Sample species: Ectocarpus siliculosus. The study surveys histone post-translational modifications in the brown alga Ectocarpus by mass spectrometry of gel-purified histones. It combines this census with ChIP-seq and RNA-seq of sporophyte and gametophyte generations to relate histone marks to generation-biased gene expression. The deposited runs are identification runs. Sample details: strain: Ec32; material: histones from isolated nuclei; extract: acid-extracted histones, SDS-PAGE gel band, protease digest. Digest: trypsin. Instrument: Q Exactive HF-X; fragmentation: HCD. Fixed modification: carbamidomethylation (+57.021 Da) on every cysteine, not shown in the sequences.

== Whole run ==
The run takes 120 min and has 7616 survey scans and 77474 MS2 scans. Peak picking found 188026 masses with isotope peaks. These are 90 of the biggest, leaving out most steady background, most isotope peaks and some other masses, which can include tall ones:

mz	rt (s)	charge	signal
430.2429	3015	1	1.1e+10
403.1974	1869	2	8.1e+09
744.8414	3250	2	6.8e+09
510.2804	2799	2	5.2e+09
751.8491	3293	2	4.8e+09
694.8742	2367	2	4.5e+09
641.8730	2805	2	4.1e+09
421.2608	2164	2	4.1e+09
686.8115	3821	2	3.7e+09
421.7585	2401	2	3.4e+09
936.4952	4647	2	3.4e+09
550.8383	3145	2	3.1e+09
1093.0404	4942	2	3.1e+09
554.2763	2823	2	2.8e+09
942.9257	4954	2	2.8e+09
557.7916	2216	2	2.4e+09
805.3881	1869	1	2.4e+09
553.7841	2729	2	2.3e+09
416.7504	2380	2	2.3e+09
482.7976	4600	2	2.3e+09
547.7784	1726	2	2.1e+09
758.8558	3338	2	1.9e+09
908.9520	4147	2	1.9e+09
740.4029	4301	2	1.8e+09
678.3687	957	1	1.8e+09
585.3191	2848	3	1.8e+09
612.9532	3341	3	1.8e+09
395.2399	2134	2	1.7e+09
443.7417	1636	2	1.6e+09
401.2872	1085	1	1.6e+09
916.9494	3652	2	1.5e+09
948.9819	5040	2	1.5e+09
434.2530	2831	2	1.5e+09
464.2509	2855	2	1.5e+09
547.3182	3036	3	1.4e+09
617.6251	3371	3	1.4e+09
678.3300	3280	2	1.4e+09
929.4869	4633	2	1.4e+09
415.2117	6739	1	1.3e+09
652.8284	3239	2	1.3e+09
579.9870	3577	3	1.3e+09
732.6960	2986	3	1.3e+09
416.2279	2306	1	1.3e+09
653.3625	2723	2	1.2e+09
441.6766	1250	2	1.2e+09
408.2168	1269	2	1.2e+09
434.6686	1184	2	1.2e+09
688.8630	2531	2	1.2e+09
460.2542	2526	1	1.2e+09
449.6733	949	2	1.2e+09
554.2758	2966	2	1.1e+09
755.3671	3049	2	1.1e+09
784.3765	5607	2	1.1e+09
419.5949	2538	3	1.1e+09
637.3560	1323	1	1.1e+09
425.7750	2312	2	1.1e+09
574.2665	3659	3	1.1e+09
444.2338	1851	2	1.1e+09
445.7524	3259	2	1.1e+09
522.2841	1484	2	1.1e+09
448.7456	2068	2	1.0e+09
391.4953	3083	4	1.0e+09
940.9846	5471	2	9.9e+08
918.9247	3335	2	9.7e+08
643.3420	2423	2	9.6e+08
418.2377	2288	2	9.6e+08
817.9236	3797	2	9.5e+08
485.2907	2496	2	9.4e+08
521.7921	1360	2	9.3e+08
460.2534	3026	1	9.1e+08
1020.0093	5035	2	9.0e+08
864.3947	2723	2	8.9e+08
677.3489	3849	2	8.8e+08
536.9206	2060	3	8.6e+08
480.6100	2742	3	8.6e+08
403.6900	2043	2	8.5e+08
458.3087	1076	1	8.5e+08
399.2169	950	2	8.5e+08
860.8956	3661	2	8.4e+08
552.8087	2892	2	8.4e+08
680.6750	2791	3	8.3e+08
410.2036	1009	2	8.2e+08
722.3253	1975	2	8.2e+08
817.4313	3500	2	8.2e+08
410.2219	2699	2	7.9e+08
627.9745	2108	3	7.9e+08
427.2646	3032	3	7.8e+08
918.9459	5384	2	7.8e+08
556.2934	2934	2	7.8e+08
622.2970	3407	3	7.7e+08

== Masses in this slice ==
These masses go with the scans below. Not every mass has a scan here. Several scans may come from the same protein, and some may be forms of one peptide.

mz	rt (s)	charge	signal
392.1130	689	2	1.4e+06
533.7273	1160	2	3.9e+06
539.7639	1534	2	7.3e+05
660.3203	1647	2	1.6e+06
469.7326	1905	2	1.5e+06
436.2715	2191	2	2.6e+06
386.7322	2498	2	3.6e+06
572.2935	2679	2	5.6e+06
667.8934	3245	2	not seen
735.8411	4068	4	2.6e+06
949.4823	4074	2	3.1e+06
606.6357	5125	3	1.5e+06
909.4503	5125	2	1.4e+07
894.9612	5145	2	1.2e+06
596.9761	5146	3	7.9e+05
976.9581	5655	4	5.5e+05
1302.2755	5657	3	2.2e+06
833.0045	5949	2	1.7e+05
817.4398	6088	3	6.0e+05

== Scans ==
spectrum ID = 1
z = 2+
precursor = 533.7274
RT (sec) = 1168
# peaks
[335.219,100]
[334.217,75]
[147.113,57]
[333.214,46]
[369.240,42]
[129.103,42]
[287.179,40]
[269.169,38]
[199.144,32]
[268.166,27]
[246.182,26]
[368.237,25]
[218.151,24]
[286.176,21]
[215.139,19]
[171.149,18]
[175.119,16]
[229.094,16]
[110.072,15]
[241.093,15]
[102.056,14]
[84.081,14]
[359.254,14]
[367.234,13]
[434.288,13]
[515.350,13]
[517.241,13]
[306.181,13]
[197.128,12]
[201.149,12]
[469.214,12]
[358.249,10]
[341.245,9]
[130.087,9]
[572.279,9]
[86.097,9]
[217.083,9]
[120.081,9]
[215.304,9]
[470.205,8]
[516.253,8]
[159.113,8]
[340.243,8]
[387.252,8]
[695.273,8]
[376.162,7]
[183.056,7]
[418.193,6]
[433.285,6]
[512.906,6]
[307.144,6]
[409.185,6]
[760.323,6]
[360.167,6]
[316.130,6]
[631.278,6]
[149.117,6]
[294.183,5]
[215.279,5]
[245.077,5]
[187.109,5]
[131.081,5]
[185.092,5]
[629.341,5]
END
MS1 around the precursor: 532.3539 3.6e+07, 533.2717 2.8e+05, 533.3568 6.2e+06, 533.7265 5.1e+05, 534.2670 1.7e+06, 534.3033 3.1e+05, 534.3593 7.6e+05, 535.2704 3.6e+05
Peptide call: none found

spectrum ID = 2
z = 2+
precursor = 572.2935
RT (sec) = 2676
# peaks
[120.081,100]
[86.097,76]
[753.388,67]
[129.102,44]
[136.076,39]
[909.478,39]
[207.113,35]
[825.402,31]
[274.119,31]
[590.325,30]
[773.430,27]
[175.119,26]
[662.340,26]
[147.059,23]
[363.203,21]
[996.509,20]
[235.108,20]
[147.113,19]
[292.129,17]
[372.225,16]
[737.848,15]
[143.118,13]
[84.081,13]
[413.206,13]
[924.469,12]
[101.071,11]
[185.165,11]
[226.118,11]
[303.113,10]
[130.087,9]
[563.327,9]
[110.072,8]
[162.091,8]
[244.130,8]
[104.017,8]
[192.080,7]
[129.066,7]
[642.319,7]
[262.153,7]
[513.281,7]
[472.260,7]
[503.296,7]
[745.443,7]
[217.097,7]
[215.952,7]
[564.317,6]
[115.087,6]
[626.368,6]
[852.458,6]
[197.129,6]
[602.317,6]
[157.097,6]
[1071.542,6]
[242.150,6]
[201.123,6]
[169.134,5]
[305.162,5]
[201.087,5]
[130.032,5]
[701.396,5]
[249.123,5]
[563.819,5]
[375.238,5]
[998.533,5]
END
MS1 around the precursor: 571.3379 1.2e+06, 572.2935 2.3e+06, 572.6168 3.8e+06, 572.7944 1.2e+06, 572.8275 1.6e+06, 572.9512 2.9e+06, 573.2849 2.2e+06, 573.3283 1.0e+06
Peptide call: unidentified

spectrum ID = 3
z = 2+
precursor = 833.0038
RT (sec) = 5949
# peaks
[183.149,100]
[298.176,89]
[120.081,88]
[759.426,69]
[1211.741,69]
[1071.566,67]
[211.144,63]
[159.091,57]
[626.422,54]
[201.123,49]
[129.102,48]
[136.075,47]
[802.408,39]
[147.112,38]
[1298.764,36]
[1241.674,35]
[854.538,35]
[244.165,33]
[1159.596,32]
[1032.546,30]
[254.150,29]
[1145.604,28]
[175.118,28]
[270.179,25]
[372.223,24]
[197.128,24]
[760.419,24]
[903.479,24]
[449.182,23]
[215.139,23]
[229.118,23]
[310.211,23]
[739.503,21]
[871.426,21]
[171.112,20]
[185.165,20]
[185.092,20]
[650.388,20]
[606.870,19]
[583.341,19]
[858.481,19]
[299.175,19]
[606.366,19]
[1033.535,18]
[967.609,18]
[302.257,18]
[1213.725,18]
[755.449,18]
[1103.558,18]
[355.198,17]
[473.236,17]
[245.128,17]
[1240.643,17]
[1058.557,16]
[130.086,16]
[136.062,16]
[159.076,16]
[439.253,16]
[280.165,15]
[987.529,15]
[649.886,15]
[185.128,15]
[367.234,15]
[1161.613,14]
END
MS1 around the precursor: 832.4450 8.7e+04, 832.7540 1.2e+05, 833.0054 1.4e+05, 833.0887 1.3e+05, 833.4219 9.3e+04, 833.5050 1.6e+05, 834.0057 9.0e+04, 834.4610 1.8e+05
Peptide call: GVPISPFLDIPAVVIK (0.99)
From: Alpha-L-glutamate ligase-related protein ATP-grasp domain-containing protein (Esi_0007_0152, D8LRT2)
Assignments:
imm. F: 120.08
a2: 129.10
y1-NH3: 130.09
y1: 147.11
b3: 254.15
internal AVV: 270.18
internal PIS-H2O: 280.17
internal PIS: 298.18
internal VPI: 310.21
b4: 367.23
internal LDIP: 439.25
internal PFLD: 473.24
y11 2+: 606.37
y11 2+ iso1: 606.87
y6: 626.42
y12 2+: 649.89
y12 2+ iso1: 650.39
y7: 739.50
y8: 854.54
y9: 967.61
y11: 1211.74
y12: 1298.76

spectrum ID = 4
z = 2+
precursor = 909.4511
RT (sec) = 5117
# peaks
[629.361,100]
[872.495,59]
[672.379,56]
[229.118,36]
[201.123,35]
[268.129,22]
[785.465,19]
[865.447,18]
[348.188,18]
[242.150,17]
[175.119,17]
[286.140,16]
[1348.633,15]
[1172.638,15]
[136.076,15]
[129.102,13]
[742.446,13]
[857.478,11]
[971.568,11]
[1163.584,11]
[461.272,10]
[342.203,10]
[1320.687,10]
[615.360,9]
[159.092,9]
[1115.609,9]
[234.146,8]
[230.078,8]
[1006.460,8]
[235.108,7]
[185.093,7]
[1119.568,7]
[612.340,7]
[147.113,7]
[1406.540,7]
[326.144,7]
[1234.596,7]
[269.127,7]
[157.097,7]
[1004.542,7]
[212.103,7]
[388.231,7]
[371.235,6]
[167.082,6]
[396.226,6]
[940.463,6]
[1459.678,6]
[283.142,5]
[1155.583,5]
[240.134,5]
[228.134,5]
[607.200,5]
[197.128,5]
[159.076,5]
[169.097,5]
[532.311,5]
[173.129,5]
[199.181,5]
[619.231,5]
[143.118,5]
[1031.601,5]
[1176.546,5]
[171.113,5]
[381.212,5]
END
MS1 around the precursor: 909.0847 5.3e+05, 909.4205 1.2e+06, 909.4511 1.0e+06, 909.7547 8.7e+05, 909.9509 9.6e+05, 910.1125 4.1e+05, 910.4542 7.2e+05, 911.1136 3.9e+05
Peptide call: DILQNDDFDIPALNSK (0.99)
From: Chaperone protein DnaK (dnaK, D1J774)
Assignments:
y1-H2O: 129.10
y1: 147.11
a2: 201.12
b2: 229.12
y2: 234.15
b3: 342.20
y3: 348.19
internal PALN: 396.23
y4: 461.27
y5: 532.31
y6-NH3: 612.34
y6: 629.36
y7: 742.45
y8: 857.48
y9: 1004.54
y10: 1119.57
y11: 1234.60
y12: 1348.63
y13-NH3: 1459.68

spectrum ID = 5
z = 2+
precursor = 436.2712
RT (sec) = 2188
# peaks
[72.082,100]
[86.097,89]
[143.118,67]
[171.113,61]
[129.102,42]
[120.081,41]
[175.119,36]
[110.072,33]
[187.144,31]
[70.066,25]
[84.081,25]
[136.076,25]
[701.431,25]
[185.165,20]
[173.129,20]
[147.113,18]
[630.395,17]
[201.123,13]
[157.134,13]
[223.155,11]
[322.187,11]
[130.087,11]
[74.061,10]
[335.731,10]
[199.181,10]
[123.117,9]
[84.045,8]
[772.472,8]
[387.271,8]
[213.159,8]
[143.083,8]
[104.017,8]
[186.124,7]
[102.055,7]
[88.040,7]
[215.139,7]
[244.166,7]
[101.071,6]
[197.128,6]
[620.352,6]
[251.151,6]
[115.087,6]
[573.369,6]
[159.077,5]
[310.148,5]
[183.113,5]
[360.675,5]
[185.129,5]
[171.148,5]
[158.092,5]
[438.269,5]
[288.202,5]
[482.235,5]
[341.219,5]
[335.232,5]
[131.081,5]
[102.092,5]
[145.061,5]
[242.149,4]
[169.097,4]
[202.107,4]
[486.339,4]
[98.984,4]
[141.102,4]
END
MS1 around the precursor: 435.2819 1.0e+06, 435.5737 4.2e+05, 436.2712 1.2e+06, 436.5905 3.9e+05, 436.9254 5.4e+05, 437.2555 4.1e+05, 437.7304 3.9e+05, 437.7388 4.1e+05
Peptide call: VAAGSVVLR (0.99)
From: serine O-acetyltransferase (SATase, D8LCZ1)
Assignments:
imm. V: 72.08
imm. L/I: 86.10
internal AA-CO: 115.09
internal AA: 143.08
a2: 143.12
internal GS: 145.06
y1-NH3: 158.09
b2: 171.11
y1: 175.12
internal VL-CO: 185.17
internal VL: 213.16
b3: 242.15
y2: 288.20
y3: 387.27
y4: 486.34
y5: 573.37
y6: 630.40
y7: 701.43
y8: 772.47

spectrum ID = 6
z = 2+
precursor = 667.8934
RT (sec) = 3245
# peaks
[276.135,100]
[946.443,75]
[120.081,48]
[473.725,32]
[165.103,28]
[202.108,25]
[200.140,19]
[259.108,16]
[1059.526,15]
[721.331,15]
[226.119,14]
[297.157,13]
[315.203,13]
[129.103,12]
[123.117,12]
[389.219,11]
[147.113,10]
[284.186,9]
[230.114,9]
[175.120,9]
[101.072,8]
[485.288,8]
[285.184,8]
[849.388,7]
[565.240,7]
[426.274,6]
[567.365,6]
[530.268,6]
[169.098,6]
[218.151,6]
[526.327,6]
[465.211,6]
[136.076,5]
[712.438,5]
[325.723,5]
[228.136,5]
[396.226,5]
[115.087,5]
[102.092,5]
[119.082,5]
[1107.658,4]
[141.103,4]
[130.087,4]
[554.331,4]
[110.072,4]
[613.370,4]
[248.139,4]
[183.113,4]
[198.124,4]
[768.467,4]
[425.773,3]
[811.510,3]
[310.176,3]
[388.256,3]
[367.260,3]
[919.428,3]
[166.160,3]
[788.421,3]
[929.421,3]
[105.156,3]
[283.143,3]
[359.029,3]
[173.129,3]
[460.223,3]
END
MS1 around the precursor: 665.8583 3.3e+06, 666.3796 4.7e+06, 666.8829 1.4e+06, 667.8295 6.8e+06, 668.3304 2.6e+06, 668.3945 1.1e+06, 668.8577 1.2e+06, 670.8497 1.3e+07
Peptide call: NLPAQVVAAGVPAK (0.90)
From: serine O-acetyltransferase (SATase, D8LCZ1)
Assignments:
imm. Q: 101.07
y1-H2O: 129.10
y1-NH3: 130.09
y1: 147.11
a2: 200.14
y2: 218.15
b2: 228.14
y3: 315.20
b4: 396.23
y12 2+: 554.33
y7: 613.37
y8: 712.44
y9: 811.51
y12: 1107.66
Another precursor seems to contribute: FQLPQGVTCER/2 at m/z 667.83, with y1 175.12, b2 276.14, b3 389.22, y4 565.24, y6 721.33, y7 849.39, y8 946.44, y9 1059.53

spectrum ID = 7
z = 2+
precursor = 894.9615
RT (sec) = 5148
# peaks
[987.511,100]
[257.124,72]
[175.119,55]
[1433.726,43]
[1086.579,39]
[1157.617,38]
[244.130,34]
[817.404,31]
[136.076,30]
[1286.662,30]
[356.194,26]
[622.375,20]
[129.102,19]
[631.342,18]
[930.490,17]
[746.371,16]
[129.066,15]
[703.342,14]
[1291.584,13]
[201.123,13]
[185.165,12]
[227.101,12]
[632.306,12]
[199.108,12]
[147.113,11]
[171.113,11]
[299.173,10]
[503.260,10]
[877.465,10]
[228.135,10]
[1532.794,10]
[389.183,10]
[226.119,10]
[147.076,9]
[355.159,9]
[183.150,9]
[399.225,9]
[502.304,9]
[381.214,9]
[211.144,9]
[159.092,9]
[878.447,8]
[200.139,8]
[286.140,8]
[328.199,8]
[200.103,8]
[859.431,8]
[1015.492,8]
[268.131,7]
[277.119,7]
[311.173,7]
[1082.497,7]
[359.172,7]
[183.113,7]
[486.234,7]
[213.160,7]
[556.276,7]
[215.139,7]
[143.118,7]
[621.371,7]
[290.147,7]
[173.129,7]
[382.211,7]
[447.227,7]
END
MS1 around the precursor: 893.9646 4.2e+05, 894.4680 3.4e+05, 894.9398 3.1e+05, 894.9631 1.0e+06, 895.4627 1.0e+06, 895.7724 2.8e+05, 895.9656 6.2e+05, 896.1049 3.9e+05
Peptide call: GAQVFEAVGLADEIVDR (0.99)
From: Glutamate synthase (NADH/NADPH-dependent), C-terminal part (GOGAT, D8LCE0)
Assignments:
b2: 129.07
internal AV-CO: 143.12
internal AV: 171.11
y1: 175.12
internal IV-CO: 185.17
internal AQ: 200.10
internal QV-CO: 200.14
internal IV: 213.16
internal QV: 228.14
b3: 257.12
internal FE: 277.12
y2: 290.15
internal AQV: 299.17
a4: 328.20
b4: 356.19
internal VFEA: 447.23
b5-NH3: 486.23
y4: 502.30
b5: 503.26
y5: 631.34
b6: 632.31
b7: 703.34
y6: 746.37
y7: 817.40
b9: 859.43
y8: 930.49
y9: 987.51
y10: 1086.58
y11: 1157.62
y12: 1286.66
y13: 1433.73
y14: 1532.79

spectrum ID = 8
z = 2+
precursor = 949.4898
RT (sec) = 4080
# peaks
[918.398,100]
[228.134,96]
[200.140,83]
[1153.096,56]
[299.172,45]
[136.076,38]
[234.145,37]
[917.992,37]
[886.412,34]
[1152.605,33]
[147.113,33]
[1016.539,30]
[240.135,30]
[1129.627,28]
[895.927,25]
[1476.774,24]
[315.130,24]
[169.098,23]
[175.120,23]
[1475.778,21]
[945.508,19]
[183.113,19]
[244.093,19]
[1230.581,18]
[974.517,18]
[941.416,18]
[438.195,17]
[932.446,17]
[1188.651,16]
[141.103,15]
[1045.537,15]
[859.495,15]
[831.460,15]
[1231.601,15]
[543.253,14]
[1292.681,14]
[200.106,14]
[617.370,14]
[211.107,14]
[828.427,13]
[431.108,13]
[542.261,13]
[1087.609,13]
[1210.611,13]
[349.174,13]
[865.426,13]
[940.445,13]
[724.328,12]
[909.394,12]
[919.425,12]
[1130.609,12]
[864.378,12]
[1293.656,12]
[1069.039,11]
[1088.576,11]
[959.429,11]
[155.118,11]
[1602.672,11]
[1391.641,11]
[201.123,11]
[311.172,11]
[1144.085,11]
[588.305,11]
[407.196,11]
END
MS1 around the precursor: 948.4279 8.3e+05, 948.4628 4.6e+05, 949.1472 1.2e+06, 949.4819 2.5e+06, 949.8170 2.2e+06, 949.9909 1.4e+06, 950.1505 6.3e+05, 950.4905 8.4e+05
Peptide call: FGVTSNYLANSDQIQIK (0.90)
From: Glutamate synthase (NADH/NADPH-dependent), C-terminal part (GOGAT, D8LCE0)
Assignments:
imm. Y: 136.08
y1: 147.11
y7: 831.46
y8: 945.51
y9: 1016.54
y10: 1129.63
y11: 1292.68

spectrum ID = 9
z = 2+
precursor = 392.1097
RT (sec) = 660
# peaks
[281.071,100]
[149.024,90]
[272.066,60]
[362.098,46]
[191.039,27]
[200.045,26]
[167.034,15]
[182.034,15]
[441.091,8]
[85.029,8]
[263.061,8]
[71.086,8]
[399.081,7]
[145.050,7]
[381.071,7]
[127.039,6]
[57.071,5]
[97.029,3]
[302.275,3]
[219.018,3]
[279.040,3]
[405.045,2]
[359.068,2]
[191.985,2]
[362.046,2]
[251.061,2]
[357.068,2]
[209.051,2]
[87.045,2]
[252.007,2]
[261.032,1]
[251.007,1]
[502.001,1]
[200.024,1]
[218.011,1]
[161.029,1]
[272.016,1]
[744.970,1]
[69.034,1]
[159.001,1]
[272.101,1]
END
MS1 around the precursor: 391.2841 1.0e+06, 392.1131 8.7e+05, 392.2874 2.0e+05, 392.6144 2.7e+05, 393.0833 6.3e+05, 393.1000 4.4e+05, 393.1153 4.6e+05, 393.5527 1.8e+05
Peptide call: no reliable match

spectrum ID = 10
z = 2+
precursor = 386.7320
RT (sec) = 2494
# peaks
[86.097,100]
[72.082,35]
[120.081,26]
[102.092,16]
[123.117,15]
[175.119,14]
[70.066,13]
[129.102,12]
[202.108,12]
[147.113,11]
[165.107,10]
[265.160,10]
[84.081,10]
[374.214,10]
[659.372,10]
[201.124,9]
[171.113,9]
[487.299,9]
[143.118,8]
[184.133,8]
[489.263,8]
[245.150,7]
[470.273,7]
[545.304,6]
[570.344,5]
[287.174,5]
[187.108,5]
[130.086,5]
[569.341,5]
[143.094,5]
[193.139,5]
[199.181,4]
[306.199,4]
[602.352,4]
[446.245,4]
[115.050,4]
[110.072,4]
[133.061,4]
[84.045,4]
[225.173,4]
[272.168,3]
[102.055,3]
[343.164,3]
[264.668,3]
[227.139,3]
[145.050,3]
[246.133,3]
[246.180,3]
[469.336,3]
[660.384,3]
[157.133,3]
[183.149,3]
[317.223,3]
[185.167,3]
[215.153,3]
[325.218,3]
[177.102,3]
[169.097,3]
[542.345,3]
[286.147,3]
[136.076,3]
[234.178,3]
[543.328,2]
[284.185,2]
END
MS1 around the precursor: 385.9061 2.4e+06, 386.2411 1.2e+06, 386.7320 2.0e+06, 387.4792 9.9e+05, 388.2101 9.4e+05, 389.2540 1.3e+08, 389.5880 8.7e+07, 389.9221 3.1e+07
Peptide call: LGLGDAVK (0.95)
From: Monooxygenase (Esi_0064_0092, D8LRC6)
Assignments:
imm. V: 72.08
imm. K-NH3: 84.08
imm. L/I: 86.10
y1-H2O: 129.10
y1-NH3: 130.09
a2: 143.12
y1: 147.11
b2: 171.11
y2: 246.18
y3: 317.22
internal GLGD: 343.16
y5: 489.26
y6: 602.35
y7: 659.37

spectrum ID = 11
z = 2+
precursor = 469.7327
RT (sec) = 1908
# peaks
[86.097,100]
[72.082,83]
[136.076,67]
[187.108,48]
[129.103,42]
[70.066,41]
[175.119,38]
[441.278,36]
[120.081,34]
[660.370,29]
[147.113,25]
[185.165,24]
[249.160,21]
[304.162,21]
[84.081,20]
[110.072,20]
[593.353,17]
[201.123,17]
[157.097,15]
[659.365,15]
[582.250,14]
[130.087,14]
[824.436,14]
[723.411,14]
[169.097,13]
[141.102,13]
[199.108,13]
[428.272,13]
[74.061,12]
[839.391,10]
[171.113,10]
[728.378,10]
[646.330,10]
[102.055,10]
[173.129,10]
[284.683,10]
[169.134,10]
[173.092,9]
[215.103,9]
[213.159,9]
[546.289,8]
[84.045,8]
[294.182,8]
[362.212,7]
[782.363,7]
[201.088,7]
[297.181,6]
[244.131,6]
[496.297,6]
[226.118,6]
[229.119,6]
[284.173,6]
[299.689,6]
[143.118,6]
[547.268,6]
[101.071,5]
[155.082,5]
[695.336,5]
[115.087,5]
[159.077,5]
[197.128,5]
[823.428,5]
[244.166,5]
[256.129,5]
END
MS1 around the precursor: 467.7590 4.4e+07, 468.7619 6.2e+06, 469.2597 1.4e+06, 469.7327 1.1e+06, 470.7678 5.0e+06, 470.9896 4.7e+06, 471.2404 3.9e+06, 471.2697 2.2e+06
Peptide call: VGSLYDER (0.99)
From: Uncharacterized protein (Esi_0046_0017, D7G1T5)
Assignments:
imm. V: 72.08
imm. E-H2O: 84.05
imm. L/I: 86.10
imm. E: 102.06
a2: 129.10
imm. Y: 136.08
b2: 157.10
y1: 175.12
b3-H2O: 226.12
b3: 244.13
y2: 304.16
y4: 582.25
y5: 695.34
y6: 782.36
y7: 839.39

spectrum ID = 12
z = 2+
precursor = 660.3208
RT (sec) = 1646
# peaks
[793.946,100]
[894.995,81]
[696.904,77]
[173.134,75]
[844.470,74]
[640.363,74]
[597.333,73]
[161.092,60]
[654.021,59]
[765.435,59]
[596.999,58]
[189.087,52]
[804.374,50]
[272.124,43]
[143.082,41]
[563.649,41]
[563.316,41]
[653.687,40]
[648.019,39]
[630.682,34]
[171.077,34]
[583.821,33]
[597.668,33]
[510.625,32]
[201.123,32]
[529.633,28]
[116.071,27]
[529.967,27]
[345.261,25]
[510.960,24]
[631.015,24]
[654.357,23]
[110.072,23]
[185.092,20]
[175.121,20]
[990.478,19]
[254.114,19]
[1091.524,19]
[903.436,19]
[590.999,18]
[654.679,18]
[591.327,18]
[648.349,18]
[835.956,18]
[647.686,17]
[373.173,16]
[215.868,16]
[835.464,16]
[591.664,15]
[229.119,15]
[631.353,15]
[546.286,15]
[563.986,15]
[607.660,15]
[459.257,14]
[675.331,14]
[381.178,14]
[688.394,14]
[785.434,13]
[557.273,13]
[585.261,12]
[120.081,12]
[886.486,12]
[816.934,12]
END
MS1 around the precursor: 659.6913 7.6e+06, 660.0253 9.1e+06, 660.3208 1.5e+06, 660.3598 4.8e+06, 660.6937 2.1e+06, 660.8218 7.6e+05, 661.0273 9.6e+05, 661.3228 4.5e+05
Peptide call: EVTSVEESPSGAK (0.90)
From: Monooxygenase (Esi_0064_0092, D8LRC6)
Assignments:
a2: 201.12
b2: 229.12
y5: 459.26
y6: 546.29
y7: 675.33
y8: 804.37
y9: 903.44
y10: 990.48
y11: 1091.52

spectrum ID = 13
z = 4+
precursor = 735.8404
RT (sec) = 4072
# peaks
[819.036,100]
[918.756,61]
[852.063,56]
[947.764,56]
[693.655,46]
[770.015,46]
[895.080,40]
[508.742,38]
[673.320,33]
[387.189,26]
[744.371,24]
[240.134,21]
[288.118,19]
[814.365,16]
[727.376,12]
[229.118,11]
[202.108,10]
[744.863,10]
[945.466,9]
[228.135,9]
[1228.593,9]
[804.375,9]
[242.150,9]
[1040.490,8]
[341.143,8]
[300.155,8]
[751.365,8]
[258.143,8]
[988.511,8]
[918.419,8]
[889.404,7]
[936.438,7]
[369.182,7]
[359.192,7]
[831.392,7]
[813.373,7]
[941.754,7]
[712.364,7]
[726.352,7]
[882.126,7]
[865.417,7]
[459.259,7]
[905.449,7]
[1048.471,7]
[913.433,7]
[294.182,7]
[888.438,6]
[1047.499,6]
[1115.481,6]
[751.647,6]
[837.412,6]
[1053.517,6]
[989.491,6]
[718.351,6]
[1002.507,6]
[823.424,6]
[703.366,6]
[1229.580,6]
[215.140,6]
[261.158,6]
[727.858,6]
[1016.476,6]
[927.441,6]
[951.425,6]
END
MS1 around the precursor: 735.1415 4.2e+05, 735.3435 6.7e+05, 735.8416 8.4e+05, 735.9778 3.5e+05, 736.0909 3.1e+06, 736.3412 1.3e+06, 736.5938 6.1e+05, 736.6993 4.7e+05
Peptide call: no confident match

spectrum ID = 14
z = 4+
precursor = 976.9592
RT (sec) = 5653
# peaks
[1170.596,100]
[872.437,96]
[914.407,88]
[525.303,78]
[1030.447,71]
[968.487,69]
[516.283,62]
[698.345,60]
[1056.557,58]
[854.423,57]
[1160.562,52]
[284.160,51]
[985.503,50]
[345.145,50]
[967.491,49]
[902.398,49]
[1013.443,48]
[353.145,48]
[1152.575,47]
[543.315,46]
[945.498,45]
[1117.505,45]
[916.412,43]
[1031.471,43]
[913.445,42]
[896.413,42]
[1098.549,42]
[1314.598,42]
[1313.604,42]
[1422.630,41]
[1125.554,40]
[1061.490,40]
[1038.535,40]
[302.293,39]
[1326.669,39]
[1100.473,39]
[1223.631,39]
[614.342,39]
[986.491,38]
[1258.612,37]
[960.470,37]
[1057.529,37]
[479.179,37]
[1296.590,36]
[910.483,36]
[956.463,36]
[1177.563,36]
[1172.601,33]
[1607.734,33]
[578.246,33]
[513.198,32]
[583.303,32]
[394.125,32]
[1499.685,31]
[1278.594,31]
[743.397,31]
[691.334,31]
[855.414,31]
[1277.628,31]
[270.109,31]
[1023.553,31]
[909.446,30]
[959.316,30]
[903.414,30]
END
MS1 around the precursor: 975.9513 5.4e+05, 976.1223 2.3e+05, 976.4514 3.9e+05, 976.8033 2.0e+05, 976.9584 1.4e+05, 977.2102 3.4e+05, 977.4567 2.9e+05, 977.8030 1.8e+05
Peptide call: LTQTVAEEIANPVSPESTGSQQTNPGDTVIDTDFVED (0.60)
From: Chaperone protein DnaK (dnaK, D1J774), if the peptide is right
Assignments:
internal PGD: 270.11
internal PVS: 284.16
internal DTDF: 479.18
b5-H2O: 525.30
b5: 543.32
b6: 614.34
b7: 743.40
b8-H2O: 854.42
b8-NH3: 855.41
b8: 872.44
b9-NH3: 968.49
b10-H2O: 1038.54
b10: 1056.56
b11-H2O: 1152.58
b11: 1170.60
y13: 1422.63

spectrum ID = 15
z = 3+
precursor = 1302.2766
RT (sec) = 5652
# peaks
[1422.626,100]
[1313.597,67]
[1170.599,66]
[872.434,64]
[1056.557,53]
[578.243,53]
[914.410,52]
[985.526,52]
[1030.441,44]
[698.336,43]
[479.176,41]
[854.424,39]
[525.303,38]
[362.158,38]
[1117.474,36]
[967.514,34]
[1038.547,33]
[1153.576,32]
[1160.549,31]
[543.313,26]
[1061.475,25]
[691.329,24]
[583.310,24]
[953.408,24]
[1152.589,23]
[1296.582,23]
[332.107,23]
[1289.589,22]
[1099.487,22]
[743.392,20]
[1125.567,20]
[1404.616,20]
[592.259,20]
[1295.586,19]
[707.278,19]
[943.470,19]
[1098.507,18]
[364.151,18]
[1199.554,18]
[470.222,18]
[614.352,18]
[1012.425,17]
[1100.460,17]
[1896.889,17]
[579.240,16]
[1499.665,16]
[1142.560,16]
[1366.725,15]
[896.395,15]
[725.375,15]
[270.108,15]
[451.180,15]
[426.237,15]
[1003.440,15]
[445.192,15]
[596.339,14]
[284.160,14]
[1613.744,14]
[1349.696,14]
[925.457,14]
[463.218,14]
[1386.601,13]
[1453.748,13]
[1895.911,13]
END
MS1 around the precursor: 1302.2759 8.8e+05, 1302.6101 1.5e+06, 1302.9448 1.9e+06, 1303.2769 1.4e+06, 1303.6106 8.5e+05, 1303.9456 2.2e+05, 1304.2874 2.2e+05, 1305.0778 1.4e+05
Peptide call: LTQTVAEEIANPVSPESTGSQQTNPGDTVIDTDFVED (0.90)
From: Chaperone protein DnaK (dnaK, D1J774)
Assignments:
internal PGD: 270.11
internal PVS: 284.16
internal DTD: 332.11
y3: 362.16
internal TDF: 364.15
b4-H2O: 426.24
internal IDTD: 445.19
internal TDFV: 463.22
internal PGDTV: 470.22
internal DTDF: 479.18
b5-H2O: 525.30
b5: 543.31
internal PGDTVI: 583.31
b6-H2O: 596.34
b6: 614.35
b7: 743.39
b8-H2O: 854.42
b8: 872.43
y8: 953.41
b9-H2O: 967.51
b9: 985.53
b10-H2O: 1038.55
b10: 1056.56
b11-H2O: 1152.59
b11-NH3: 1153.58
b11: 1170.60
b13-NH3: 1349.70
b13: 1366.73
y13-H2O: 1404.62
y13: 1422.63
b14: 1453.75

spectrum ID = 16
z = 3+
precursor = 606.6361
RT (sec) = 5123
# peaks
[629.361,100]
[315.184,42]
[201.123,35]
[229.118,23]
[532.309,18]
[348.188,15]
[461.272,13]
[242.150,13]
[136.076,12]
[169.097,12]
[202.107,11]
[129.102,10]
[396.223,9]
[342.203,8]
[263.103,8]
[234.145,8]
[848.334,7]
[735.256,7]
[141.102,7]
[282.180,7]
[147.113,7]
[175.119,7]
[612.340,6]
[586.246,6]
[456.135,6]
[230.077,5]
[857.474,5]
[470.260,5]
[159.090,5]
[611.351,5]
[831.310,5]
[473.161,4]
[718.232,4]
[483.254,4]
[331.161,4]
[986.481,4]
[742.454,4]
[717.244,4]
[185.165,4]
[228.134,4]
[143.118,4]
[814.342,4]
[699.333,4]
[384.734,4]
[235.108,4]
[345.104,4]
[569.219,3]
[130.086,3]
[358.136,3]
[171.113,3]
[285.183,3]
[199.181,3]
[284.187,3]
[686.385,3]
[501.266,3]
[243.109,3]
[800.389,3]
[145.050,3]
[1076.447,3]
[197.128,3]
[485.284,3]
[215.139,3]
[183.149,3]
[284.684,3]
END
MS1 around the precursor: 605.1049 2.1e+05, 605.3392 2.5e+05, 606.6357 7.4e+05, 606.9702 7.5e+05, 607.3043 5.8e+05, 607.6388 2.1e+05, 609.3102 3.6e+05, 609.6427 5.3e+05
Same neutral mass as scan 4, at another charge and at about the same time. Recurring here: that scan's y1, y2, y3, y4, y5, y6, y7 and y8.
Peptide call: DILQNDDFDIPALNSK (0.99)
From: Chaperone protein DnaK (dnaK, D1J774)
Assignments:
y1-H2O: 129.10
y1-NH3: 130.09
internal PA-CO: 141.10
y1: 147.11
internal PA: 169.10
a2: 201.12
internal LN: 228.13
b2: 229.12
internal ND: 230.08
y2: 234.15
internal DF-CO: 235.11
internal LQ: 242.15
internal QN: 243.11
internal DF: 263.10
internal IPA: 282.18
y6 2+: 315.18
y3-NH3: 331.16
b3: 342.20
internal NDD: 345.10
y3: 348.19
internal QND: 358.14
internal PALN: 396.22
y4: 461.27
b4: 470.26
internal QNDD: 473.16
internal PALNS: 483.25
y5: 532.31
y6-H2O: 611.35
y6-NH3: 612.34
y6: 629.36
b6: 699.33
y7: 742.45
y8: 857.47
b9: 1076.45

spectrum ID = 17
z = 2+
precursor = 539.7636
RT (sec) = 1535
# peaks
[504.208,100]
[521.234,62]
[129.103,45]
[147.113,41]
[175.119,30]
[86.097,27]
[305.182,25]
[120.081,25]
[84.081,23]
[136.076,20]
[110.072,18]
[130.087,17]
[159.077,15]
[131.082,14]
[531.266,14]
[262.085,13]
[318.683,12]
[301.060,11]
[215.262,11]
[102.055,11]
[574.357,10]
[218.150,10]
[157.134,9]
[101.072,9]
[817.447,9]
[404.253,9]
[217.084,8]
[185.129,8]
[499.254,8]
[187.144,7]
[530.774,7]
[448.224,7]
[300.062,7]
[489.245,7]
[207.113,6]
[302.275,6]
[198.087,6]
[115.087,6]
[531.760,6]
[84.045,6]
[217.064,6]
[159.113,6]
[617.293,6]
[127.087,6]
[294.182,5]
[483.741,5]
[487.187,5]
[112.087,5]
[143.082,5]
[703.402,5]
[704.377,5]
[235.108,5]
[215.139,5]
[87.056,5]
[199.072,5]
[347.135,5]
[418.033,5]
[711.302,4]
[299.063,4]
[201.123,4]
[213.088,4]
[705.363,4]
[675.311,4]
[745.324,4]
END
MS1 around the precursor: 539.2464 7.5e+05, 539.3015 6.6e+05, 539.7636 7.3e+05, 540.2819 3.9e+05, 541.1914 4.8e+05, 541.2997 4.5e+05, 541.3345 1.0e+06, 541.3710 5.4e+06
Peptide call: M[Oxidation]NNEGLVSAK (0.99)
From: Glutamate synthase (NADH/NADPH-dependent), C-terminal part (GOGAT, D8LCE0)
Assignments:
imm. E-H2O: 84.05
imm. K-NH3: 84.08
imm. L/I: 86.10
imm. N: 87.06
imm. E: 102.06
y1-H2O: 129.10
y1-NH3: 130.09
y1: 147.11
b2-CH4SO: 198.09
y2-NH3: 201.12
y2: 218.15
b2: 262.09
y3: 305.18
y4: 404.25
y6: 574.36
y7: 703.40
y8: 817.45

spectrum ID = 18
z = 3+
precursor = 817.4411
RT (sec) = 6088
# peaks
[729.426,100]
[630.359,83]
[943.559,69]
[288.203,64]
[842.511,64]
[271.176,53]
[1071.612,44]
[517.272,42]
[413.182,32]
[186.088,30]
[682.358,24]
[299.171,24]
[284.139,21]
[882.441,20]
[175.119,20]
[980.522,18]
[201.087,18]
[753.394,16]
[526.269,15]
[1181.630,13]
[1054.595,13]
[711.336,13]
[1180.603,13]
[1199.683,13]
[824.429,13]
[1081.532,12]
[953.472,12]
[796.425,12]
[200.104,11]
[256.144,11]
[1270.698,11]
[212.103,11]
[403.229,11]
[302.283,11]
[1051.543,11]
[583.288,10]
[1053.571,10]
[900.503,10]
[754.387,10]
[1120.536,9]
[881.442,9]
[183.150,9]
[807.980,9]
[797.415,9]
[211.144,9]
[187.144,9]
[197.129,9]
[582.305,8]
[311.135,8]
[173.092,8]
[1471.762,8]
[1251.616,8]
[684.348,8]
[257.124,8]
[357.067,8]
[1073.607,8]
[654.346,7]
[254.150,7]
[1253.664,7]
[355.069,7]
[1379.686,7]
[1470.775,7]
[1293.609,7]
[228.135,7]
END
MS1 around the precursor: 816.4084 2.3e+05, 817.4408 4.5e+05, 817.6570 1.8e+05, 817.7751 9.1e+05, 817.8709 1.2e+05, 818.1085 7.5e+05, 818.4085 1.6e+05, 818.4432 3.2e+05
Peptide call: GAGLPWELGVAEAQQTLVLNDLR (0.99)
From: Glutamate synthase (NADH/NADPH-dependent), C-terminal part (GOGAT, D8LCE0)
Assignments:
internal AE-CO: 173.09
y1: 175.12
internal LP-CO: 183.15
b3: 186.09
internal AQ: 200.10
internal AE: 201.09
internal LP: 211.14
internal LN: 228.14
internal PW-CO: 256.14
internal QQ: 257.12
y2-NH3: 271.18
internal PW: 284.14
y2: 288.20
b4: 299.17
y3: 403.23
internal PWE: 413.18
y4: 517.27
internal LPWE: 526.27
b6: 582.31
internal PWELG: 583.29
y5: 630.36
internal PWELGV: 682.36
b7: 711.34
y6: 729.43
b8: 824.43
y7: 842.51
b9: 881.44
y8: 943.56
b10: 980.52
b11: 1051.54
y9-NH3: 1054.60
y9: 1071.61
b12: 1180.60
y10: 1199.68
b13: 1251.62
y11-NH3: 1253.66
y11: 1270.70
b14: 1379.69
y13: 1470.78

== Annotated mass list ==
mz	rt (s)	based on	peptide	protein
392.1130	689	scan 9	unknown	-
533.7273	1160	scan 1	unknown	-
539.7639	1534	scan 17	M[Oxidation]NNEGLVSAK	GOGAT
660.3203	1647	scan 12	EVTSVEESPSGAK	Monooxygenase (D8LRC6)
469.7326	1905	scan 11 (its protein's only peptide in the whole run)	VGSLYDER	Uncharacterized protein (D7G1T5) (rests on one peptide)
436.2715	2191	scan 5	VAAGSVVLR	SATase
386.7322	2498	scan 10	LGLGDAVK	Monooxygenase (D8LRC6)
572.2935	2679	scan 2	unknown	-
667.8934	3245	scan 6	NLPAQVVAAGVPAK	SATase
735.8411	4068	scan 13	unknown	-
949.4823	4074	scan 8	FGVTSNYLANSDQIQIK	GOGAT
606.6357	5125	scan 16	DILQNDDFDIPALNSK	dnaK
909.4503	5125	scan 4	DILQNDDFDIPALNSK	dnaK
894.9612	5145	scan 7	GAQVFEAVGLADEIVDR	GOGAT
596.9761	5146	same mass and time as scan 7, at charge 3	GAQVFEAVGLADEIVDR	GOGAT
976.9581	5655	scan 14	LTQTVAEEIANPVSPESTGSQQTNPGDTVIDTDFVED (uncertain)	dnaK, if the peptide is right
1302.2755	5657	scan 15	LTQTVAEEIANPVSPESTGSQQTNPGDTVIDTDFVED	dnaK
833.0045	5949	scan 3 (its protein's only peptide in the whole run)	GVPISPFLDIPAVVIK	Alpha-L-glutamate ligase-related protein ATP-grasp domain-containing protein (D8LRT2) (rests on one peptide)
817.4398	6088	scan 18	GAGLPWELGVAEAQQTLVLNDLR	GOGAT

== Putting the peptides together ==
- Scans 4, 15 and 16: 2 peptides of Chaperone protein DnaK (dnaK, D1J774). These scans cover residues 573-588 and 595-631 of its 631 residues. Scan 14 may belong here too.
- Scans 5 and 6: 2 peptides of serine O-acetyltransferase (SATase, D8LCZ1). These scans cover residues 237-259 of its 333 residues.
- Scans 7, 8, 17 and 18: 4 peptides of Glutamate synthase (NADH/NADPH-dependent), C-terminal part (GOGAT, D8LCE0). These scans cover residues 459-468, 507-523, 701-717 and 826-848 of its 1283 residues.
- Scans 10 and 12: 2 peptides of Monooxygenase (Esi_0064_0092, D8LRC6). These scans cover residues 128-135 and 207-219 of its 499 residues.